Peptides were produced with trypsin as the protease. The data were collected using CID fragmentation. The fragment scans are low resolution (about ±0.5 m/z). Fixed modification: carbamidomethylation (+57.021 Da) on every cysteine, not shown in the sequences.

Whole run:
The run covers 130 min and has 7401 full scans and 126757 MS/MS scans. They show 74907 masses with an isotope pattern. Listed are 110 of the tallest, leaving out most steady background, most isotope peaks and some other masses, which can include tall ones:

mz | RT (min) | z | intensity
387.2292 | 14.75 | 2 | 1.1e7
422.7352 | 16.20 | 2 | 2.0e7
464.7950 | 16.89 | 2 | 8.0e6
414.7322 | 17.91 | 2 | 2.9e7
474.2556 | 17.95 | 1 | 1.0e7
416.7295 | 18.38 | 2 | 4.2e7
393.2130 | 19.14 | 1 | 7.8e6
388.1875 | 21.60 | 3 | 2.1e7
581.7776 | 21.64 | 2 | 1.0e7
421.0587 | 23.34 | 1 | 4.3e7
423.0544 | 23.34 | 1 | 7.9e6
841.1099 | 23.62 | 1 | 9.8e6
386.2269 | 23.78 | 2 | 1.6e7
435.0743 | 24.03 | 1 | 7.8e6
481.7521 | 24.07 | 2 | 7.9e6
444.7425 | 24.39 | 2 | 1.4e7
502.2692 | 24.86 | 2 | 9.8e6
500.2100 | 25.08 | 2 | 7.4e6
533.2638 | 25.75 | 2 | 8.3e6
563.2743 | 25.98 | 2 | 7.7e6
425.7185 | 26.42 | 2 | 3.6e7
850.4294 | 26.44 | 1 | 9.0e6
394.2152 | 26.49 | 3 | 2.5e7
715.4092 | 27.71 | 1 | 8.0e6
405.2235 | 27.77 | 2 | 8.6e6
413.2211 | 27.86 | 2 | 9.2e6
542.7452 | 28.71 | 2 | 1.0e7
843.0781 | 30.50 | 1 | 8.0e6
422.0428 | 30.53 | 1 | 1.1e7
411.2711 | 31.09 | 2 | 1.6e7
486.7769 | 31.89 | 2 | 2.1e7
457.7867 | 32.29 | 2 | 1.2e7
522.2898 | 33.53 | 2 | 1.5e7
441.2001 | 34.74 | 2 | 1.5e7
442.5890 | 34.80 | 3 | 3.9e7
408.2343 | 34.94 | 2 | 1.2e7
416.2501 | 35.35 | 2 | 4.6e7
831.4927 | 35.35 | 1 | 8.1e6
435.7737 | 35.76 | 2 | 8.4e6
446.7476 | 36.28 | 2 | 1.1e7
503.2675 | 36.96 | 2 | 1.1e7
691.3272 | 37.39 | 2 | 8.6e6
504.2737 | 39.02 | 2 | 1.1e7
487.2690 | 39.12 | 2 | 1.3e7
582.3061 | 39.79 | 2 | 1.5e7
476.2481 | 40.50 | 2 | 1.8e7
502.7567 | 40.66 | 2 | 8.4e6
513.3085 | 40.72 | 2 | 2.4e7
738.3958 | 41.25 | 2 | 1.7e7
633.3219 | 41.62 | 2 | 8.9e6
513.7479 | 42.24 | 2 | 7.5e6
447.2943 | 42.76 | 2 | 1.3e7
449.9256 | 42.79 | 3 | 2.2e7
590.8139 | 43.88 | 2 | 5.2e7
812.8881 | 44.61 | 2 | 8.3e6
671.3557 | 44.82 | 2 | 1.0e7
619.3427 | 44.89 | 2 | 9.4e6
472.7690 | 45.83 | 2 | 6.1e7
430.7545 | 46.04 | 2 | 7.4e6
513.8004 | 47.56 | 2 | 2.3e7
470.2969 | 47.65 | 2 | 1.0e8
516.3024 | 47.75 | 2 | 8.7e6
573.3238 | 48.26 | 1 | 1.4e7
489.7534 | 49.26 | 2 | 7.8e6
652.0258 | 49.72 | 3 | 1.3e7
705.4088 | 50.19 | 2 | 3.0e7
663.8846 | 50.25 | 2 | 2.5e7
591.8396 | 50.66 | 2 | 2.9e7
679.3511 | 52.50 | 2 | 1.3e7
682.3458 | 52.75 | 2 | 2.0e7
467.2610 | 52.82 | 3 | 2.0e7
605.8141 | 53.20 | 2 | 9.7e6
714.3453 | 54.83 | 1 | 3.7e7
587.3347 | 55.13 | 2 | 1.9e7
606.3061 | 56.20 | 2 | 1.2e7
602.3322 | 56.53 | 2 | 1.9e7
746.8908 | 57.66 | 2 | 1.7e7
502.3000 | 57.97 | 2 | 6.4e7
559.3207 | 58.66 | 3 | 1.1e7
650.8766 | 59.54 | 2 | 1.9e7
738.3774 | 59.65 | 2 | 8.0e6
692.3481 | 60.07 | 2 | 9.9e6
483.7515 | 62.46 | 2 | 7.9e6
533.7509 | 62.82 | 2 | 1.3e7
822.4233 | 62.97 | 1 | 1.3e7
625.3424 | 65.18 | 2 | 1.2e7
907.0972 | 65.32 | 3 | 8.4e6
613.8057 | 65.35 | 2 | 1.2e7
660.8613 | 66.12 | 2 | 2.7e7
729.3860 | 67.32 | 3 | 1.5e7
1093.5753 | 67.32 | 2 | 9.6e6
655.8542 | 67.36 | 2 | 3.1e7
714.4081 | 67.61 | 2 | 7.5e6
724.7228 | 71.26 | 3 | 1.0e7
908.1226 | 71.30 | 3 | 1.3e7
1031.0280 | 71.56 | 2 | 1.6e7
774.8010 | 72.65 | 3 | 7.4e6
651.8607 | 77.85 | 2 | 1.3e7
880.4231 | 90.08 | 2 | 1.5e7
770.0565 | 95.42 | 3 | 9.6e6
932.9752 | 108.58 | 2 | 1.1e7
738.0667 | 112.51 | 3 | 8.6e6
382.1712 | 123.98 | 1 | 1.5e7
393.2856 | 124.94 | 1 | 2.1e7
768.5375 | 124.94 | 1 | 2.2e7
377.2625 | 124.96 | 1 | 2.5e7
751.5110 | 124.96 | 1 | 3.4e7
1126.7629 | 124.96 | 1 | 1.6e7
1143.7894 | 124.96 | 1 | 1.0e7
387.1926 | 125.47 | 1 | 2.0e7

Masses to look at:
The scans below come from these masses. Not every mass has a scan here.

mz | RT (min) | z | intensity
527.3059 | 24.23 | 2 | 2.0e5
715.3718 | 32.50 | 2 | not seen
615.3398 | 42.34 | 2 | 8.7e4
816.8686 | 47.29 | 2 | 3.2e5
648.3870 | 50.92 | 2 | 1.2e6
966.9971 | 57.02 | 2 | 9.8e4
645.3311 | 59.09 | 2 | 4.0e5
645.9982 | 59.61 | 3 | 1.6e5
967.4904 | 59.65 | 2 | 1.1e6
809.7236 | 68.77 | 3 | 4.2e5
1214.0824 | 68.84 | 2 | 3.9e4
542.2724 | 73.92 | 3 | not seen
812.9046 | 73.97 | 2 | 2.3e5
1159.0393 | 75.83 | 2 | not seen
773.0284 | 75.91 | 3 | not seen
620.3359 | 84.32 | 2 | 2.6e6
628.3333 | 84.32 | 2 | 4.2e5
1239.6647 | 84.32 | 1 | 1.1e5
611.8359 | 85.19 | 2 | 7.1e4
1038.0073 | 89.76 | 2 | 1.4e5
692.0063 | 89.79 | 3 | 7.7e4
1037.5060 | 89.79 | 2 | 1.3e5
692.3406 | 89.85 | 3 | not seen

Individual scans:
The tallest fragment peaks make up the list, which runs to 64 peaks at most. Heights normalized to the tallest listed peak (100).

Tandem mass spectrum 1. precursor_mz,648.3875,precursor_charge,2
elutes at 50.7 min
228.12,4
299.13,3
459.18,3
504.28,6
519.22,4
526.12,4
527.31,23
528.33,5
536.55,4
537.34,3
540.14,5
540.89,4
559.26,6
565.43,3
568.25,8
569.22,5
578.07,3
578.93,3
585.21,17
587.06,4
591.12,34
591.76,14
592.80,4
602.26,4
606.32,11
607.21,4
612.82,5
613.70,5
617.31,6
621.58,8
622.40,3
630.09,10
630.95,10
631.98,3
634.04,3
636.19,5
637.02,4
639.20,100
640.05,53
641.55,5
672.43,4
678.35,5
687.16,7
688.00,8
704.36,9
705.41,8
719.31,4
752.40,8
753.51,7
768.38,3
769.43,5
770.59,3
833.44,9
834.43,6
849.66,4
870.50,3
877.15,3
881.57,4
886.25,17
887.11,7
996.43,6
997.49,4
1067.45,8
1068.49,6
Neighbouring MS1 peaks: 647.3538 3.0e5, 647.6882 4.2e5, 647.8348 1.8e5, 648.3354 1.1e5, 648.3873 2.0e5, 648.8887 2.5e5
Candidate peptides: {"QASQQLLPLAVK": "90%"}
Peak labels: y5 = 527.31, y8 = 881.57, b7 = 769.43, y2-H2O = 228.12, y3-H2O = 299.13, b5-NH3 = 526.12, b7-NH3 = 752.40, parent-H2O++ = 639.20, y5 13C = 528.33, b7 13C = 770.59

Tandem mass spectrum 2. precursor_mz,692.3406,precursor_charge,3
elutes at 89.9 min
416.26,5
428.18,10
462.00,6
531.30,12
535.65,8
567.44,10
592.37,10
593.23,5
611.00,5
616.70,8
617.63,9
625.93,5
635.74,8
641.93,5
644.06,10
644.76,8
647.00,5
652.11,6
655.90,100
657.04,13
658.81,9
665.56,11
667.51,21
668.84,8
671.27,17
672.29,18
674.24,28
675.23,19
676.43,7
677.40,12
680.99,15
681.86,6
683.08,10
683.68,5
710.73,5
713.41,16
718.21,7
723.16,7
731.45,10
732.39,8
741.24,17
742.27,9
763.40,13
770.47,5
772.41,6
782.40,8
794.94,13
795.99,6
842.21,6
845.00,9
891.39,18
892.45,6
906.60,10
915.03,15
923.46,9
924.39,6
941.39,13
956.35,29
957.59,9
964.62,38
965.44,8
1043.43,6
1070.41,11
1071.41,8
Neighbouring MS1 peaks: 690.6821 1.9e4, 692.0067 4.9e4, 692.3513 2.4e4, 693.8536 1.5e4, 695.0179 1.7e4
Candidate peptides: {"FDYSDITVELCTVDGLVK as its M+1 isotope": "99%"}
Peak labels: y4 = 416.26, y5 = 531.30, y7 = 731.45, y8 = 891.39, y10++ = 567.44, y11++ = 616.70, y12++ = 667.51, y16++ = 906.60, b6 = 741.24, b7 = 842.21, b8 = 941.39, b9 = 1070.41, b9++ = 535.65, b10++ = 592.37, b11++ = 672.29, b16++ = 915.03, b17++ = 964.62, y7-H2O = 713.41, b13-H2O++ = 763.40, b6 13C = 742.27, y8 13C = 892.45, b9 13C = 1071.41

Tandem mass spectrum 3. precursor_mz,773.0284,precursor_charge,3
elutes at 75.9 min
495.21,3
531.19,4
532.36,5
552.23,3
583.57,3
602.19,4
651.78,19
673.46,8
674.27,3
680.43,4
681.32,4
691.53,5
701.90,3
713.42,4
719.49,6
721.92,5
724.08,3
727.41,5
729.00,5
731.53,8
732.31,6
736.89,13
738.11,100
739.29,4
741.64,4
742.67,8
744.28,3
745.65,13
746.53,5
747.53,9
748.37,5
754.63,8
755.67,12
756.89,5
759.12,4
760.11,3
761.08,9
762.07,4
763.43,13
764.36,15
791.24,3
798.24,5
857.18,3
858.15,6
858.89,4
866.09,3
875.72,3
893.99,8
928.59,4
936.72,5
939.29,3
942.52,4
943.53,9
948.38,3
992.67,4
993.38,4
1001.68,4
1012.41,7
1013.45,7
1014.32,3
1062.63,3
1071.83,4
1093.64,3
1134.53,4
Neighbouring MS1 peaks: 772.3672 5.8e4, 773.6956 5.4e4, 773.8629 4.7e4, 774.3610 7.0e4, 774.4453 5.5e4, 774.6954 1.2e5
Candidate peptides: {"QVWEFDAAADDPDALAAVDAAR": "60%", "other": "40%"}
Peak labels: b18++ or y19-H2O++ = 943.53

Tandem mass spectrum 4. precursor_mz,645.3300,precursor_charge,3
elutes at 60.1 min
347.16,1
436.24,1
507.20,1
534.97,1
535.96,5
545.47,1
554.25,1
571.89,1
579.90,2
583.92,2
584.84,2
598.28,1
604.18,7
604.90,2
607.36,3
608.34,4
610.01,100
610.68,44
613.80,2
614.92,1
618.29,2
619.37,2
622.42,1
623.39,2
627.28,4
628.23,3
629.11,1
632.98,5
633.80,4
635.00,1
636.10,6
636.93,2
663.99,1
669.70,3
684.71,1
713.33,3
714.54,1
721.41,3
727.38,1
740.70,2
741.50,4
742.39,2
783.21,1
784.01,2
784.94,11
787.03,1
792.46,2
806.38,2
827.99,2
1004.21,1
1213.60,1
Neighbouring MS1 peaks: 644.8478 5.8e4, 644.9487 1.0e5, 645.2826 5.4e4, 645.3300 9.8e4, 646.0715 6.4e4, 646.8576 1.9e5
Candidate peptides: {"FTLTTYTAN(+0.98)GAAITATSTK": "85%", "other": "15%"}
Peak labels: y6 = 608.34, y7 = 721.41, y13++ = 604.18, b12++ = 607.36

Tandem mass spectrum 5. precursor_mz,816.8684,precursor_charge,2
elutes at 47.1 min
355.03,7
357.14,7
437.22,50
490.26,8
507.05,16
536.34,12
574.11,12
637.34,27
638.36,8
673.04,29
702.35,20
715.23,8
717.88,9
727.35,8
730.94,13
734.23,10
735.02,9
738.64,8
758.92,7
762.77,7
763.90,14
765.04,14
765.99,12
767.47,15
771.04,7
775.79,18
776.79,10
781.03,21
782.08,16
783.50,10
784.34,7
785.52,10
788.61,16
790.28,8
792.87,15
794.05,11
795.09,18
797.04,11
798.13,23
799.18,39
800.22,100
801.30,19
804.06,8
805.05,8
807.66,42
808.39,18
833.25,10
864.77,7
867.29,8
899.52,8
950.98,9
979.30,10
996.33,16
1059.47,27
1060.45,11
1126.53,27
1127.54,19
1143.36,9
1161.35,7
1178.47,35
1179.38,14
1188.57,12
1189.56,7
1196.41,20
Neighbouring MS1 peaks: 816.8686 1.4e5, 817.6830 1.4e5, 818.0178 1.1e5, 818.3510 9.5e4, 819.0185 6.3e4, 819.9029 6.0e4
Candidate peptides: {"GGDSQECVYTVYVR": "99%"}
Peak labels: y3 = 437.22, y4 = 536.34, y5 = 637.34, y6 = 800.22, y7 = 899.52, y8 = 1059.47, y9 = 1188.57, y11++ = 702.35, y13++ = 788.61, b6 = 574.11, b7 = 734.23, b8 = 833.25, b9 = 996.33, b11 = 1196.41, b9-NH3 = 979.30, b11-H2O = 1178.47, parent-H2O++ = 807.66, y5 13C = 638.36, y6 13C = 801.30, y8 13C = 1060.45, y9 13C = 1189.56

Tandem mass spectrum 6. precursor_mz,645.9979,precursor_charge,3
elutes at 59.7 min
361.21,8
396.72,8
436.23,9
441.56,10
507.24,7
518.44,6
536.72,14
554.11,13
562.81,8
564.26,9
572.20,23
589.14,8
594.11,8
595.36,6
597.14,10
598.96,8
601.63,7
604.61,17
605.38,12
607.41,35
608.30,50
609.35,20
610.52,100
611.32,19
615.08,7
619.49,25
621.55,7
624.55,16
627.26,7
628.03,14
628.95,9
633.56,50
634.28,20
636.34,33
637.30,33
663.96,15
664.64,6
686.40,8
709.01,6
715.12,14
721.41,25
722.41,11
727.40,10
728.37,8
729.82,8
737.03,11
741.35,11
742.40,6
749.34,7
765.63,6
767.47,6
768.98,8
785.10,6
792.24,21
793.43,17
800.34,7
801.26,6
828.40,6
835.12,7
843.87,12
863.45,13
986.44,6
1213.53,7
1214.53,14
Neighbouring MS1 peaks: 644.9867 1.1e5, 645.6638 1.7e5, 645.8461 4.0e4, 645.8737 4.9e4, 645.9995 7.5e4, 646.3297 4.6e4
Candidate peptides: {"FTLTTYTAN(+0.98)GAAITATSTK as its M+2 isotope": "90%"}
Peak labels: y4 = 436.23, y5 = 507.24, y6 = 608.30, y7 = 721.41, y7++ = 361.21, y8 = 792.24, y8++ = 396.72, y9 = 863.45, y11++ = 518.44, y12++ = 554.11, y13++ = 604.61, b5 = 564.26, b6 = 727.40, b7 = 828.40, b10++ = 536.72, b11++ = 572.20, b12 = 1213.53, b12++ = 607.41, b13++ = 663.96, y13-H2O++ = 595.36, b11-H2O++ = 562.81, b17++ or y17++ = 843.87, y6 13C = 609.35, y7 13C = 722.41

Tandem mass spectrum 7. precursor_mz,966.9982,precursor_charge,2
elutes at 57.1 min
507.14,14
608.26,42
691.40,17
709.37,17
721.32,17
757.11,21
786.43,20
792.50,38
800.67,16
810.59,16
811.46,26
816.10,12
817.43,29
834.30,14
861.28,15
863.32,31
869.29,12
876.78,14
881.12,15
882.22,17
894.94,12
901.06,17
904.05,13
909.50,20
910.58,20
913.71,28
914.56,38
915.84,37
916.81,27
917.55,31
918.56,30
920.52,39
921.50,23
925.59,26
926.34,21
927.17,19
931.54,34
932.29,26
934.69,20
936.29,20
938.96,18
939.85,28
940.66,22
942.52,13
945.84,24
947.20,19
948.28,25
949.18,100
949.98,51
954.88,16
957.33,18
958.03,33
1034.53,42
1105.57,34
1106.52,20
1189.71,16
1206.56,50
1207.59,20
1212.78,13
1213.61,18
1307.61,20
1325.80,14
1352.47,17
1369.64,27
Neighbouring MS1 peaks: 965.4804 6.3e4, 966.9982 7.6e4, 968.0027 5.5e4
Candidate peptides: {"FTLTTYTANGAAITATSTK": "99%"}
Peak labels: y5 = 507.14, y6 = 608.26, y7 = 721.32, y8 = 792.50, y9 = 863.32, y10 = 920.52, y11 = 1034.53, y12 = 1105.57, y13 = 1206.56, y14 = 1369.64, y16++ = 786.43, b6-H2O = 709.37, b13-H2O = 1307.61, parent-H2O++ = 958.03, y10 13C = 921.50, y12 13C = 1106.52, y13 13C = 1207.59

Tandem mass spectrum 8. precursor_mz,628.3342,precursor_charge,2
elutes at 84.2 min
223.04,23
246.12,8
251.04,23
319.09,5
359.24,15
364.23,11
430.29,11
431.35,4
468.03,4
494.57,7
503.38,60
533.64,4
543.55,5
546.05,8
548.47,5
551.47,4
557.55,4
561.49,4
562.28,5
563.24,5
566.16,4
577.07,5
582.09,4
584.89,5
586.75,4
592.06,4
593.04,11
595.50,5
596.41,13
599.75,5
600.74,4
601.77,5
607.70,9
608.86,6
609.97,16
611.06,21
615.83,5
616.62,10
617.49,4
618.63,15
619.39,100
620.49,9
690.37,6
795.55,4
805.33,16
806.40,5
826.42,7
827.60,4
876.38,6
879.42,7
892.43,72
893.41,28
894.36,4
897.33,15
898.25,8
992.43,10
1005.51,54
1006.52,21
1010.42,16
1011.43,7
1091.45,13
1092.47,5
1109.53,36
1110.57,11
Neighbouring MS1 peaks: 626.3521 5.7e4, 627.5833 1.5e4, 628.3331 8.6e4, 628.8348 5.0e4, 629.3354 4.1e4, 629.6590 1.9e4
Candidate peptides: {"SYLSDM(+15.99)LALVK": "99%"}
Peak labels: y2 = 246.12, y3 = 359.24, y4 = 430.29, y6 = 690.37, y7 = 805.33, y8 = 892.43, y9 = 1005.51, y9++ = 503.38, y10++ = 584.89, b2 = 251.04, b3 = 364.23, b5 = 566.16, b7 = 826.42, b8 = 897.33, b9 = 1010.42, b10 = 1109.53, b8-H2O = 879.42, b9-H2O = 992.43, b10-H2O = 1091.45, a2 = 223.04, parent-H2O++ = 619.39, y4 13C = 431.35, y7 13C = 806.40, b7 13C = 827.60, y8 13C = 893.41, b8 13C = 898.25, y9 13C = 1006.52, b9 13C = 1011.43, b10-H2O 13C = 1092.47, b10 13C = 1110.57

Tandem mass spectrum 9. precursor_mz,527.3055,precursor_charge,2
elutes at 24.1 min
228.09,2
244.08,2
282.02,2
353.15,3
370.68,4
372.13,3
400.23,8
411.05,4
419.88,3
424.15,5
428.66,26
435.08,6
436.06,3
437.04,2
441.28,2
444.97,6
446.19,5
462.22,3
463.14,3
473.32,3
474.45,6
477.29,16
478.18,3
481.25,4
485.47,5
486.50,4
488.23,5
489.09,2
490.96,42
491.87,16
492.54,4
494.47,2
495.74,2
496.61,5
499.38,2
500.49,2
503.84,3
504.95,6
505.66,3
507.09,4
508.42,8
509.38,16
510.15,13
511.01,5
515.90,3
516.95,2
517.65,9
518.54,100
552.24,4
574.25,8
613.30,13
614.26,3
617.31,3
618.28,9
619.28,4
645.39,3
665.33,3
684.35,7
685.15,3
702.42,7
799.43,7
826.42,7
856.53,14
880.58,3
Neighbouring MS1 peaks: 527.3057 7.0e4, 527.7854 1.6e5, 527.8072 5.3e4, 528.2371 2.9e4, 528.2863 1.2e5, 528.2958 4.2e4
Candidate peptides: {"QVAAAGAIQPK": "99%"}
Peak labels: y2 = 244.08, y3 = 372.13, y6 = 613.30, y7 = 684.35, y9 = 826.42, b2 = 228.09, b5 = 441.28, b3-NH3 = 282.02, b4-NH3 = 353.15, b5-NH3 = 424.15, b6-NH3 = 481.25, b7-NH3 = 552.24, b8-NH3 = 665.33, parent-H2O++ = 518.54, y6 13C = 614.26, y7 13C = 685.15

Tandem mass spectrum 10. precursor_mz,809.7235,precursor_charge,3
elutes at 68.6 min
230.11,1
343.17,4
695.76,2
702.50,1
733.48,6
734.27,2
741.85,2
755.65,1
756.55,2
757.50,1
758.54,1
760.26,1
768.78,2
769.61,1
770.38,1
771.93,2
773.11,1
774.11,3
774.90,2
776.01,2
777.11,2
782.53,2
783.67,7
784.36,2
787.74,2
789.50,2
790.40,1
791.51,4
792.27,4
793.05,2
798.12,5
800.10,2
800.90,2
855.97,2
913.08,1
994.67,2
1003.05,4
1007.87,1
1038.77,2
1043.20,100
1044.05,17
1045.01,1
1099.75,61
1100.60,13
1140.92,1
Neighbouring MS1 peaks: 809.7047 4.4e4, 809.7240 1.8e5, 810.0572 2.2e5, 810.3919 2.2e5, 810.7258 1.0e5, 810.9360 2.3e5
Candidate peptides: {"TQLPYDYYFLDYCKPEAIK": "90%"}
Peak labels: y12++ = 774.11, y15++ = 994.67, y16++ = 1043.20, y17++ = 1099.75, y17+++ = 733.48, b3 = 343.17

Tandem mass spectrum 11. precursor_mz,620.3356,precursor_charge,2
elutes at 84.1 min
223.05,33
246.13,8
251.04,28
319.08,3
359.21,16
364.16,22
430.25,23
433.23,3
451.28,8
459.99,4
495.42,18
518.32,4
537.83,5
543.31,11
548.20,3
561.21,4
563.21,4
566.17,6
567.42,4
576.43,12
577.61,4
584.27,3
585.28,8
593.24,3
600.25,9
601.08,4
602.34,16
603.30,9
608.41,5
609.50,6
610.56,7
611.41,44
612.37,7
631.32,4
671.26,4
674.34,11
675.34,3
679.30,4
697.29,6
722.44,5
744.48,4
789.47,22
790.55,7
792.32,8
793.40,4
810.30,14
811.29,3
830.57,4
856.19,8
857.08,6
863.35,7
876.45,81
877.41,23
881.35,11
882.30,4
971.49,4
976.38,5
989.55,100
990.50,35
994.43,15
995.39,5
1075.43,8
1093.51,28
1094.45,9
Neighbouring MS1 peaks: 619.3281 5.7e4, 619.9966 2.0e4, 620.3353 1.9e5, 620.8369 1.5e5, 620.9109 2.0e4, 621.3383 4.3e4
Relative to scan 8, the neutral mass is about 16.00 Da lighter. Recurring here: that scan's b2, b3, b5, y2, y3 and y4. Moved by the same mass: scan 8's b7 to 810.30, b8 to 881.35, b9 to 994.43, b10 to 1093.51, y6 to 674.34.
Candidate peptides: {"SYLSDMLALVK": "99%"}
Peak labels: y2 = 246.13, y3 = 359.21, y4 = 430.25, y5 = 543.31, y6 = 674.34, y7 = 789.47, y8 = 876.45, y9 = 989.55, y9++ = 495.42, b2 = 251.04, b3 = 364.16, b4 = 451.28, b5 = 566.17, b6 = 697.29, b7 = 810.30, b8 = 881.35, b9 = 994.43, b10 = 1093.51, y9-H2O = 971.49, b4-H2O = 433.23, b5-H2O = 548.20, b6-H2O = 679.30, b7-H2O = 792.32, b8-H2O = 863.35, b9-H2O = 976.38, b10-H2O = 1075.43, a2 = 223.05, parent-H2O++ = 611.41, y6 13C = 675.34, y7 13C = 790.55, b7-H2O 13C = 793.40, b7 13C = 811.29, y8 13C = 877.41, b8 13C = 882.30, y9 13C = 990.50, b9 13C = 995.39, b10 13C = 1094.45

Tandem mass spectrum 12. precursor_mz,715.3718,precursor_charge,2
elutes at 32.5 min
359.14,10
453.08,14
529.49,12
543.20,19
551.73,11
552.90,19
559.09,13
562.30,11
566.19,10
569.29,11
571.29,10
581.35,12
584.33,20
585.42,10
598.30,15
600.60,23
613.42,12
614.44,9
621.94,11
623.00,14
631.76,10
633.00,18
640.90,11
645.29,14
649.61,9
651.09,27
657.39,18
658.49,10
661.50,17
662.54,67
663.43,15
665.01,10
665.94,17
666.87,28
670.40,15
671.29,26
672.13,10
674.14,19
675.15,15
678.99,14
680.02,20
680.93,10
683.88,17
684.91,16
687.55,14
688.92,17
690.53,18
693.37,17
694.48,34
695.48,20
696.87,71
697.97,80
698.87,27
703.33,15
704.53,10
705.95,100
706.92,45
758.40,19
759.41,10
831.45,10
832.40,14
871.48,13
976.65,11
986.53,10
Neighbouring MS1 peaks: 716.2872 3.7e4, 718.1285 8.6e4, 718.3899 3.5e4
Candidate peptides: {"EVDVDLSSPKPSR as its M+1 isotope": "99%"}
Peak labels: y3 = 359.14, y5 = 584.33, y7 = 758.40, y8 = 871.48, y9 = 986.53, b6 or y6 = 671.29, parent-H2O++ = 705.95, y5 13C = 585.42, y7 13C = 759.41

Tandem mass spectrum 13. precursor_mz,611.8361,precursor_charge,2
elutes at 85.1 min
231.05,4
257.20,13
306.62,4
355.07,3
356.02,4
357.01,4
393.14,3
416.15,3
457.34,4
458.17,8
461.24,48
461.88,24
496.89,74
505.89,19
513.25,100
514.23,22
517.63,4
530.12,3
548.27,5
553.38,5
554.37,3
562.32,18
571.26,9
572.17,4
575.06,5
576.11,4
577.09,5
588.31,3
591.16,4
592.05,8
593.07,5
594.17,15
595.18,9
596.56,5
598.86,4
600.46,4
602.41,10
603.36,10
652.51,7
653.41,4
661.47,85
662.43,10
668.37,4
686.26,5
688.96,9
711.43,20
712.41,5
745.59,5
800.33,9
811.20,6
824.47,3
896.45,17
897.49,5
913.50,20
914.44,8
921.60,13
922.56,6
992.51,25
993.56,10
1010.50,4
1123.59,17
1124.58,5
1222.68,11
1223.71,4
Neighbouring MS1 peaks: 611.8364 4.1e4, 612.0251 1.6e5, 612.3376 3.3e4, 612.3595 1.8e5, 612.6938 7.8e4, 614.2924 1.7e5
Candidate peptides: {"VMPFLELFAR": "45%", "other": "55%"}
Peak labels: y3 = 393.14, y8 = 992.51, y8++ = 496.89, y9 = 1123.59, y9++ = 562.32, b2 = 231.05, b5 = 588.31, b4-H2O = 457.34, y8 13C = 993.56, y9 13C = 1124.58

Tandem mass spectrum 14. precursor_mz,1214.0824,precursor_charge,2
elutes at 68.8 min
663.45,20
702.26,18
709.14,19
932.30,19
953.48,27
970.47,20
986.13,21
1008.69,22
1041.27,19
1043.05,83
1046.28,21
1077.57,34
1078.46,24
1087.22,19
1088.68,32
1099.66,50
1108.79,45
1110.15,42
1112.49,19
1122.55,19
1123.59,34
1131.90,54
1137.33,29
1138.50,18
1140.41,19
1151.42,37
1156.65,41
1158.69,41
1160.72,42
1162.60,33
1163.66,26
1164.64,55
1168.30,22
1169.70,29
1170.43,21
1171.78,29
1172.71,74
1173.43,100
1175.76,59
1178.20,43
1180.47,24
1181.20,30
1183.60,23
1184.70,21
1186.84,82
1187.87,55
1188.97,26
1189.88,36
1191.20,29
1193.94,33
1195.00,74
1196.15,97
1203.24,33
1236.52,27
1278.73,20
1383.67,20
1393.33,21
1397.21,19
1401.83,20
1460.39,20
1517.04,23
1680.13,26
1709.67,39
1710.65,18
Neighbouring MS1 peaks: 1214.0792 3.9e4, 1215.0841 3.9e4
Candidate peptides: {"TQLPYDYYFLDYCKPEAIK": "90%"}
Peak labels: y8 = 1008.69, y9 = 1123.59, y10 = 1236.52, y11 = 1383.67, y13 = 1709.67, y16++ = 1043.05, y17++ = 1099.66, y13 13C = 1710.65

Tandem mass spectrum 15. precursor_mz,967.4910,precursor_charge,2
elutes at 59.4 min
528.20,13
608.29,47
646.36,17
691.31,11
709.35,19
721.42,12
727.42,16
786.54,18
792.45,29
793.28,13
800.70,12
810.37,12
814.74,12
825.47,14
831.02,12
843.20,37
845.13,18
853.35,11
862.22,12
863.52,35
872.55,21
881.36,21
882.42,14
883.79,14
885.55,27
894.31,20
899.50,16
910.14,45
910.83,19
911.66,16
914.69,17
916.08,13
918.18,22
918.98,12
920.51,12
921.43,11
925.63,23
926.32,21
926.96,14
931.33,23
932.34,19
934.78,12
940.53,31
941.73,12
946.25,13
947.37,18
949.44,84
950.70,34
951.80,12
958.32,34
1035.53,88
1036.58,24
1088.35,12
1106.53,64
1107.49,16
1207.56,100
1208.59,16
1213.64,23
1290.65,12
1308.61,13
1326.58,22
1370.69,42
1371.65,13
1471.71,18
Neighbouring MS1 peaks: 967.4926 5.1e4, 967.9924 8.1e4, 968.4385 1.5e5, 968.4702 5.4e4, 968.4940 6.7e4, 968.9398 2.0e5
Compared with scan 7, the neutral mass is about 0.99 Da heavier. Recurring here: that scan's y6, y7, y8, y9 and y10.
Candidate peptides: {"FTLTTYTAN(+0.98)GAAITATSTK": "95%"}
Peak labels: y6 = 608.29, y7 = 721.42, y8 = 792.45, y9 = 863.52, y10 = 920.51, y11 = 1035.53, y12 = 1106.53, y13 = 1207.56, y14 = 1370.69, y15 = 1471.71, b6 = 727.42, b8 = 899.50, b12 = 1213.64, b13 = 1326.58, b6-H2O = 709.35, b7-H2O = 810.37, b8-H2O = 881.36, b13-H2O = 1308.61, parent-H2O++ = 958.32, y8 13C = 793.28, b8-H2O 13C = 882.42, y11 13C = 1036.58, y12 13C = 1107.49, y13 13C = 1208.59, y14 13C = 1371.65

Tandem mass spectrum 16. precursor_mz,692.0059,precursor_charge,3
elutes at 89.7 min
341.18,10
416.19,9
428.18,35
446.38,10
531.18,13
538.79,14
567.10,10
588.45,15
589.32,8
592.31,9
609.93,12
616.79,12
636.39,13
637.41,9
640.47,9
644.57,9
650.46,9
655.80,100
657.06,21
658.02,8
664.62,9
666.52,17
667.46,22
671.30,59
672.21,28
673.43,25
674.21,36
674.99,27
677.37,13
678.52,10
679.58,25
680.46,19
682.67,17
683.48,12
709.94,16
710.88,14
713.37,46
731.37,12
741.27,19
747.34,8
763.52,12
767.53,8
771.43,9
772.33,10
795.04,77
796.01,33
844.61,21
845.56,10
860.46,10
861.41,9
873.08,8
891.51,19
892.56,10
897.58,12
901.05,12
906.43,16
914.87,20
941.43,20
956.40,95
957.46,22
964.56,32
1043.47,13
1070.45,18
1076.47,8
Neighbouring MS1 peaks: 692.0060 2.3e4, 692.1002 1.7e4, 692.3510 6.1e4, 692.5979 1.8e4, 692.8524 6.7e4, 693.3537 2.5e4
Candidate peptides: {"FDYSDITVELCTVDGLVK": "99%"}
Peak labels: y4 = 416.19, y5 = 531.18, y7 = 731.37, y8 = 891.51, y8++ = 446.38, y11++ = 616.79, y12++ = 667.46, b6 = 741.27, b8 = 941.43, b9 = 1070.45, b10++ = 592.31, b16++ = 914.87, b13++ or y14-H2O++ = 772.33, y8 13C = 892.56

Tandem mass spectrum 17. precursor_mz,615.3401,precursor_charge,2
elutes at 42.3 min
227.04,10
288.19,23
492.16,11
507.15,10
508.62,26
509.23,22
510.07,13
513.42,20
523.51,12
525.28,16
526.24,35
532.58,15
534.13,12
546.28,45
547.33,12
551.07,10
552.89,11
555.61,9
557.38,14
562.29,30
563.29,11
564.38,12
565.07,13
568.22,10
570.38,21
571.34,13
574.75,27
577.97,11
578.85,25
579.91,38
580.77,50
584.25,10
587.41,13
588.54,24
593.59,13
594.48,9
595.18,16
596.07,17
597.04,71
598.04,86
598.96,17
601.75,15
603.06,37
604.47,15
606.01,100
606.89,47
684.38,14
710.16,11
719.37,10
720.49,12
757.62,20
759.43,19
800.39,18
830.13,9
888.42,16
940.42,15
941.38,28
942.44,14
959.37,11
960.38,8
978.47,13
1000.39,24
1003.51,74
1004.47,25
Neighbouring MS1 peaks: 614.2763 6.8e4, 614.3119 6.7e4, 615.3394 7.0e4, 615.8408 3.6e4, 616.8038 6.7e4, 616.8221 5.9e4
Candidate peptides: {"LIDENVSAQLK": "90%"}
Peak labels: y5 = 546.28, y7 = 759.43, y8 = 888.42, y9 = 1003.51, b2 = 227.04, b6 = 684.38, b5-NH3 = 568.22, parent-H2O++ = 606.01, y5 13C = 547.33, y9 13C = 1004.47

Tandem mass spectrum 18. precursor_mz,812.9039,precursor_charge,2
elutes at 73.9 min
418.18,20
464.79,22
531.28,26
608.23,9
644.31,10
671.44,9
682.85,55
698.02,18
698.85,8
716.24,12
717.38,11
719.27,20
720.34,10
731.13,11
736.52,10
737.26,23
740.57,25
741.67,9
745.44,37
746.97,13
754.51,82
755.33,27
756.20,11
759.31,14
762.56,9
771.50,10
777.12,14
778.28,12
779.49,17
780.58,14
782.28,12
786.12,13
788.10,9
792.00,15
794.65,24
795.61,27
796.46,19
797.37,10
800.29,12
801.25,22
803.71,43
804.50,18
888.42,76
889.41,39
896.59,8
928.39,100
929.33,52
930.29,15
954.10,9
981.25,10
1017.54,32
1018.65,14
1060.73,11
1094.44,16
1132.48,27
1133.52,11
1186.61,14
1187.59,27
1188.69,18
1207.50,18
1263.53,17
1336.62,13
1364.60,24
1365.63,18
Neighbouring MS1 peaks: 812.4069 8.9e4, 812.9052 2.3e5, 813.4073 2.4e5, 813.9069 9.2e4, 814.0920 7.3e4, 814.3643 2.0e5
Candidate peptides: {"FITMDEPFLLENR": "99%"}
Peak labels: y3 = 418.18, y4 = 531.28, y5 = 644.31, y7 = 888.42, y8 = 1017.54, y9 = 1132.48, y10 = 1263.53, y11 = 1364.60, y11++ = 682.85, b5 = 608.23, b6 = 737.26, b9 = 1094.44, b10 = 1207.50, b11 = 1336.62, b6-H2O = 719.27, parent-H2O++ = 803.71, b6-H2O 13C = 720.34, y7 13C = 889.41, y8 13C = 1018.65, y9 13C = 1133.52, y11 13C = 1365.63

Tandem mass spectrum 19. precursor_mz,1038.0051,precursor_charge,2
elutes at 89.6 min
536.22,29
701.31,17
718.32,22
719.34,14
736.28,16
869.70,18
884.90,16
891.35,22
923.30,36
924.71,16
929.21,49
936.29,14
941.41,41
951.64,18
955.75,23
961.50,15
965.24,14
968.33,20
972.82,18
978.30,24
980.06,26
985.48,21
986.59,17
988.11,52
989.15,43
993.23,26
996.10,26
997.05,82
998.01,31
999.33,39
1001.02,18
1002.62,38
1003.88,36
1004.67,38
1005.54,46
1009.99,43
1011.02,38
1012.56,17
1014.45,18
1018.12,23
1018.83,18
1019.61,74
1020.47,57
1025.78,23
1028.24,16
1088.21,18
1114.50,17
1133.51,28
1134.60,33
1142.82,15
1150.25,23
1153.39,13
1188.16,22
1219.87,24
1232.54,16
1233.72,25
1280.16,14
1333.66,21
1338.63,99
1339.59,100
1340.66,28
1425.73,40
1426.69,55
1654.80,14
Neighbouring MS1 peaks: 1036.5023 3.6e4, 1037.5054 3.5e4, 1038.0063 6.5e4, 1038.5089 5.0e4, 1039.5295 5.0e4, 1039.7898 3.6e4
Candidate peptides: {"FDYSDITVELCTVDGLVK as its M+1 isotope": "80%", "other": "20%"}
Peak labels: y8 = 891.35, y9 = 1004.67, y10 = 1133.51, y11 = 1232.54, y12 = 1333.66, b8 = 941.41, b8-H2O = 923.30, b12-H2O = 1426.69

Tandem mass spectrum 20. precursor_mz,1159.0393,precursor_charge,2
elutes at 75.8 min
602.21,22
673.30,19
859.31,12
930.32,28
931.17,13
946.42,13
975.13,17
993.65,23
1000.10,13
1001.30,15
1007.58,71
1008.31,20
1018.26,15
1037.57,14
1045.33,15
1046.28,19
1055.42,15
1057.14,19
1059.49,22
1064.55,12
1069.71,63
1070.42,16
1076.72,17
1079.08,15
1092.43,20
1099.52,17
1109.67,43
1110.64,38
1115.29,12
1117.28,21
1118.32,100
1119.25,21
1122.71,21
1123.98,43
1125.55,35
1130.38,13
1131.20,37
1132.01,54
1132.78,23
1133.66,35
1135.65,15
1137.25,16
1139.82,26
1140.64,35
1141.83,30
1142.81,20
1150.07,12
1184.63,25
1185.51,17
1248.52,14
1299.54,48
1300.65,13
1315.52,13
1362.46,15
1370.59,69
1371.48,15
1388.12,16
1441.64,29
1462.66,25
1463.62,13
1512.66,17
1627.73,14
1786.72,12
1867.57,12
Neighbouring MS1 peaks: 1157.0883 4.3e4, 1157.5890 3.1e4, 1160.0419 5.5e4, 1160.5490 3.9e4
Candidate peptides: {"QVWEFDAAADDPDALAAVDAAR": "99%"}
Peak labels: y6 = 602.21, y11 = 1069.71, y12 = 1184.63, y13 = 1299.54, y14 = 1370.59, y15 = 1441.64, y16 = 1512.66, y17 = 1627.73, b9 = 1018.26, b10 = 1133.66, b11 = 1248.52, b17 = 1786.72, b7-NH3 = 859.31, b8-NH3 = 930.32, b9-NH3 = 1001.30, b10-H2O = 1115.29, y7 or b5-NH3 = 673.30, parent-H2O++ = 1150.07, b8-NH3 13C = 931.17, y12 13C = 1185.51, y13 13C = 1300.65, y14 13C = 1371.48

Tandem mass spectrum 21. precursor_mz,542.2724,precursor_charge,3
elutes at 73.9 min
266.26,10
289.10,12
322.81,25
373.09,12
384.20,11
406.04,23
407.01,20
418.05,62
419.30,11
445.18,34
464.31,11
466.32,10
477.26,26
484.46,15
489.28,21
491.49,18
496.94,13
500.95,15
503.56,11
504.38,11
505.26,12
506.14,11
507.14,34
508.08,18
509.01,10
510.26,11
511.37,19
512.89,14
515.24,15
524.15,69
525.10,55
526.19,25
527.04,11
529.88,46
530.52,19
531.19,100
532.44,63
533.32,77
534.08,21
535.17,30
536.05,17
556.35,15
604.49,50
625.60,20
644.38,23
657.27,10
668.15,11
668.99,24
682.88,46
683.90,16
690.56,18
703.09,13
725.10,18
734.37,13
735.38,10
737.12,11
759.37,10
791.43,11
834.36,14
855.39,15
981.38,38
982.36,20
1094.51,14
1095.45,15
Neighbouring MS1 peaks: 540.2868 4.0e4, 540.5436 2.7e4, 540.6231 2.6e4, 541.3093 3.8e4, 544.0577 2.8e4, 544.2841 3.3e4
The same neutral mass as scan 18, in a different charge state and at about the same time. Shared peaks include that scan's b6, b9, y3, y4, y5 and y11++.
Candidate peptides: {"FITMDEPFLLENR": "99%"}
Peak labels: y2 = 289.10, y3 = 418.05, y4 = 531.19, y4++ = 266.26, y5 = 644.38, y5++ = 322.81, y6 = 791.43, y7++ = 445.18, y11++ = 682.88, b6 = 737.12, b7 = 834.36, b8 = 981.38, b8++ = 491.49, b9 = 1094.51, b10++ = 604.49, b11++ = 668.99, b8 13C = 982.36

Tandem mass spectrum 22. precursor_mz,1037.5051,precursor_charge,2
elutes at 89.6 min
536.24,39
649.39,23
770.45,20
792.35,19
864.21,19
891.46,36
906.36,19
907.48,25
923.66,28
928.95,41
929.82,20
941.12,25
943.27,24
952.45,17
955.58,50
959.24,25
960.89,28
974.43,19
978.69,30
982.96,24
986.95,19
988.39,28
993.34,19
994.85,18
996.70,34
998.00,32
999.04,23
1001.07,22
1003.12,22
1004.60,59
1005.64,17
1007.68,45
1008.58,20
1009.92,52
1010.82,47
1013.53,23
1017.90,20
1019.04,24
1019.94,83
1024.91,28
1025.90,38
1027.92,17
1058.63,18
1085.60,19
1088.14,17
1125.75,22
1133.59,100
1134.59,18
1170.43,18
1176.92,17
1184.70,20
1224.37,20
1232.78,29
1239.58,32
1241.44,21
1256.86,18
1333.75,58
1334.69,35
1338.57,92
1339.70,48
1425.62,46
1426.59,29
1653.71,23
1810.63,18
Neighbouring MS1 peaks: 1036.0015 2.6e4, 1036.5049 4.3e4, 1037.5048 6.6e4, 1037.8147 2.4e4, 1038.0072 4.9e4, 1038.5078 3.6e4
Candidate peptides: {"FDYSDITVELCTVDGLVK": "90%"}
Peak labels: y8 = 891.46, y9 = 1004.60, y10 = 1133.59, y11 = 1232.78, y12 = 1333.75, y9 13C = 1005.64, y10 13C = 1134.59, y12 13C = 1334.69

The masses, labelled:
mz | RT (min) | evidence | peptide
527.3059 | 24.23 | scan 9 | QVAAAGAIQPK
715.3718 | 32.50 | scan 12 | EVDVDLSSPKPSR as its M+1 isotope
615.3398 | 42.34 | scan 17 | LIDENVSAQLK
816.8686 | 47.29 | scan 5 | GGDSQECVYTVYVR
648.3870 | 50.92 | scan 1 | QASQQLLPLAVK
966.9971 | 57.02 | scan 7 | FTLTTYTANGAAITATSTK
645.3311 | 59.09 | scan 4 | FTLTTYTAN(+0.98)GAAITATSTK
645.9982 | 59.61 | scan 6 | FTLTTYTAN(+0.98)GAAITATSTK as its M+2 isotope
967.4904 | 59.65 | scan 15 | FTLTTYTAN(+0.98)GAAITATSTK
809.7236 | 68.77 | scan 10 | TQLPYDYYFLDYCKPEAIK
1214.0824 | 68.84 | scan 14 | TQLPYDYYFLDYCKPEAIK
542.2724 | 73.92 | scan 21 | FITMDEPFLLENR
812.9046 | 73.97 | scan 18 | FITMDEPFLLENR
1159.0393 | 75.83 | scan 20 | QVWEFDAAADDPDALAAVDAAR
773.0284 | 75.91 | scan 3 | QVWEFDAAADDPDALAAVDAAR (uncertain)
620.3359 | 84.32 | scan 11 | SYLSDMLALVK
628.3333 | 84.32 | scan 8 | SYLSDM(+15.99)LALVK
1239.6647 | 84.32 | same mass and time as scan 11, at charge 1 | SYLSDMLALVK
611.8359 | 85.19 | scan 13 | VMPFLELFAR (only a guess)
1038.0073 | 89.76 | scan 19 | FDYSDITVELCTVDGLVK as its M+1 isotope (uncertain)
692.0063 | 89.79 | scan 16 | FDYSDITVELCTVDGLVK
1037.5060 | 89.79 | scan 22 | FDYSDITVELCTVDGLVK
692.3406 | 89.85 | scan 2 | FDYSDITVELCTVDGLVK as its M+1 isotope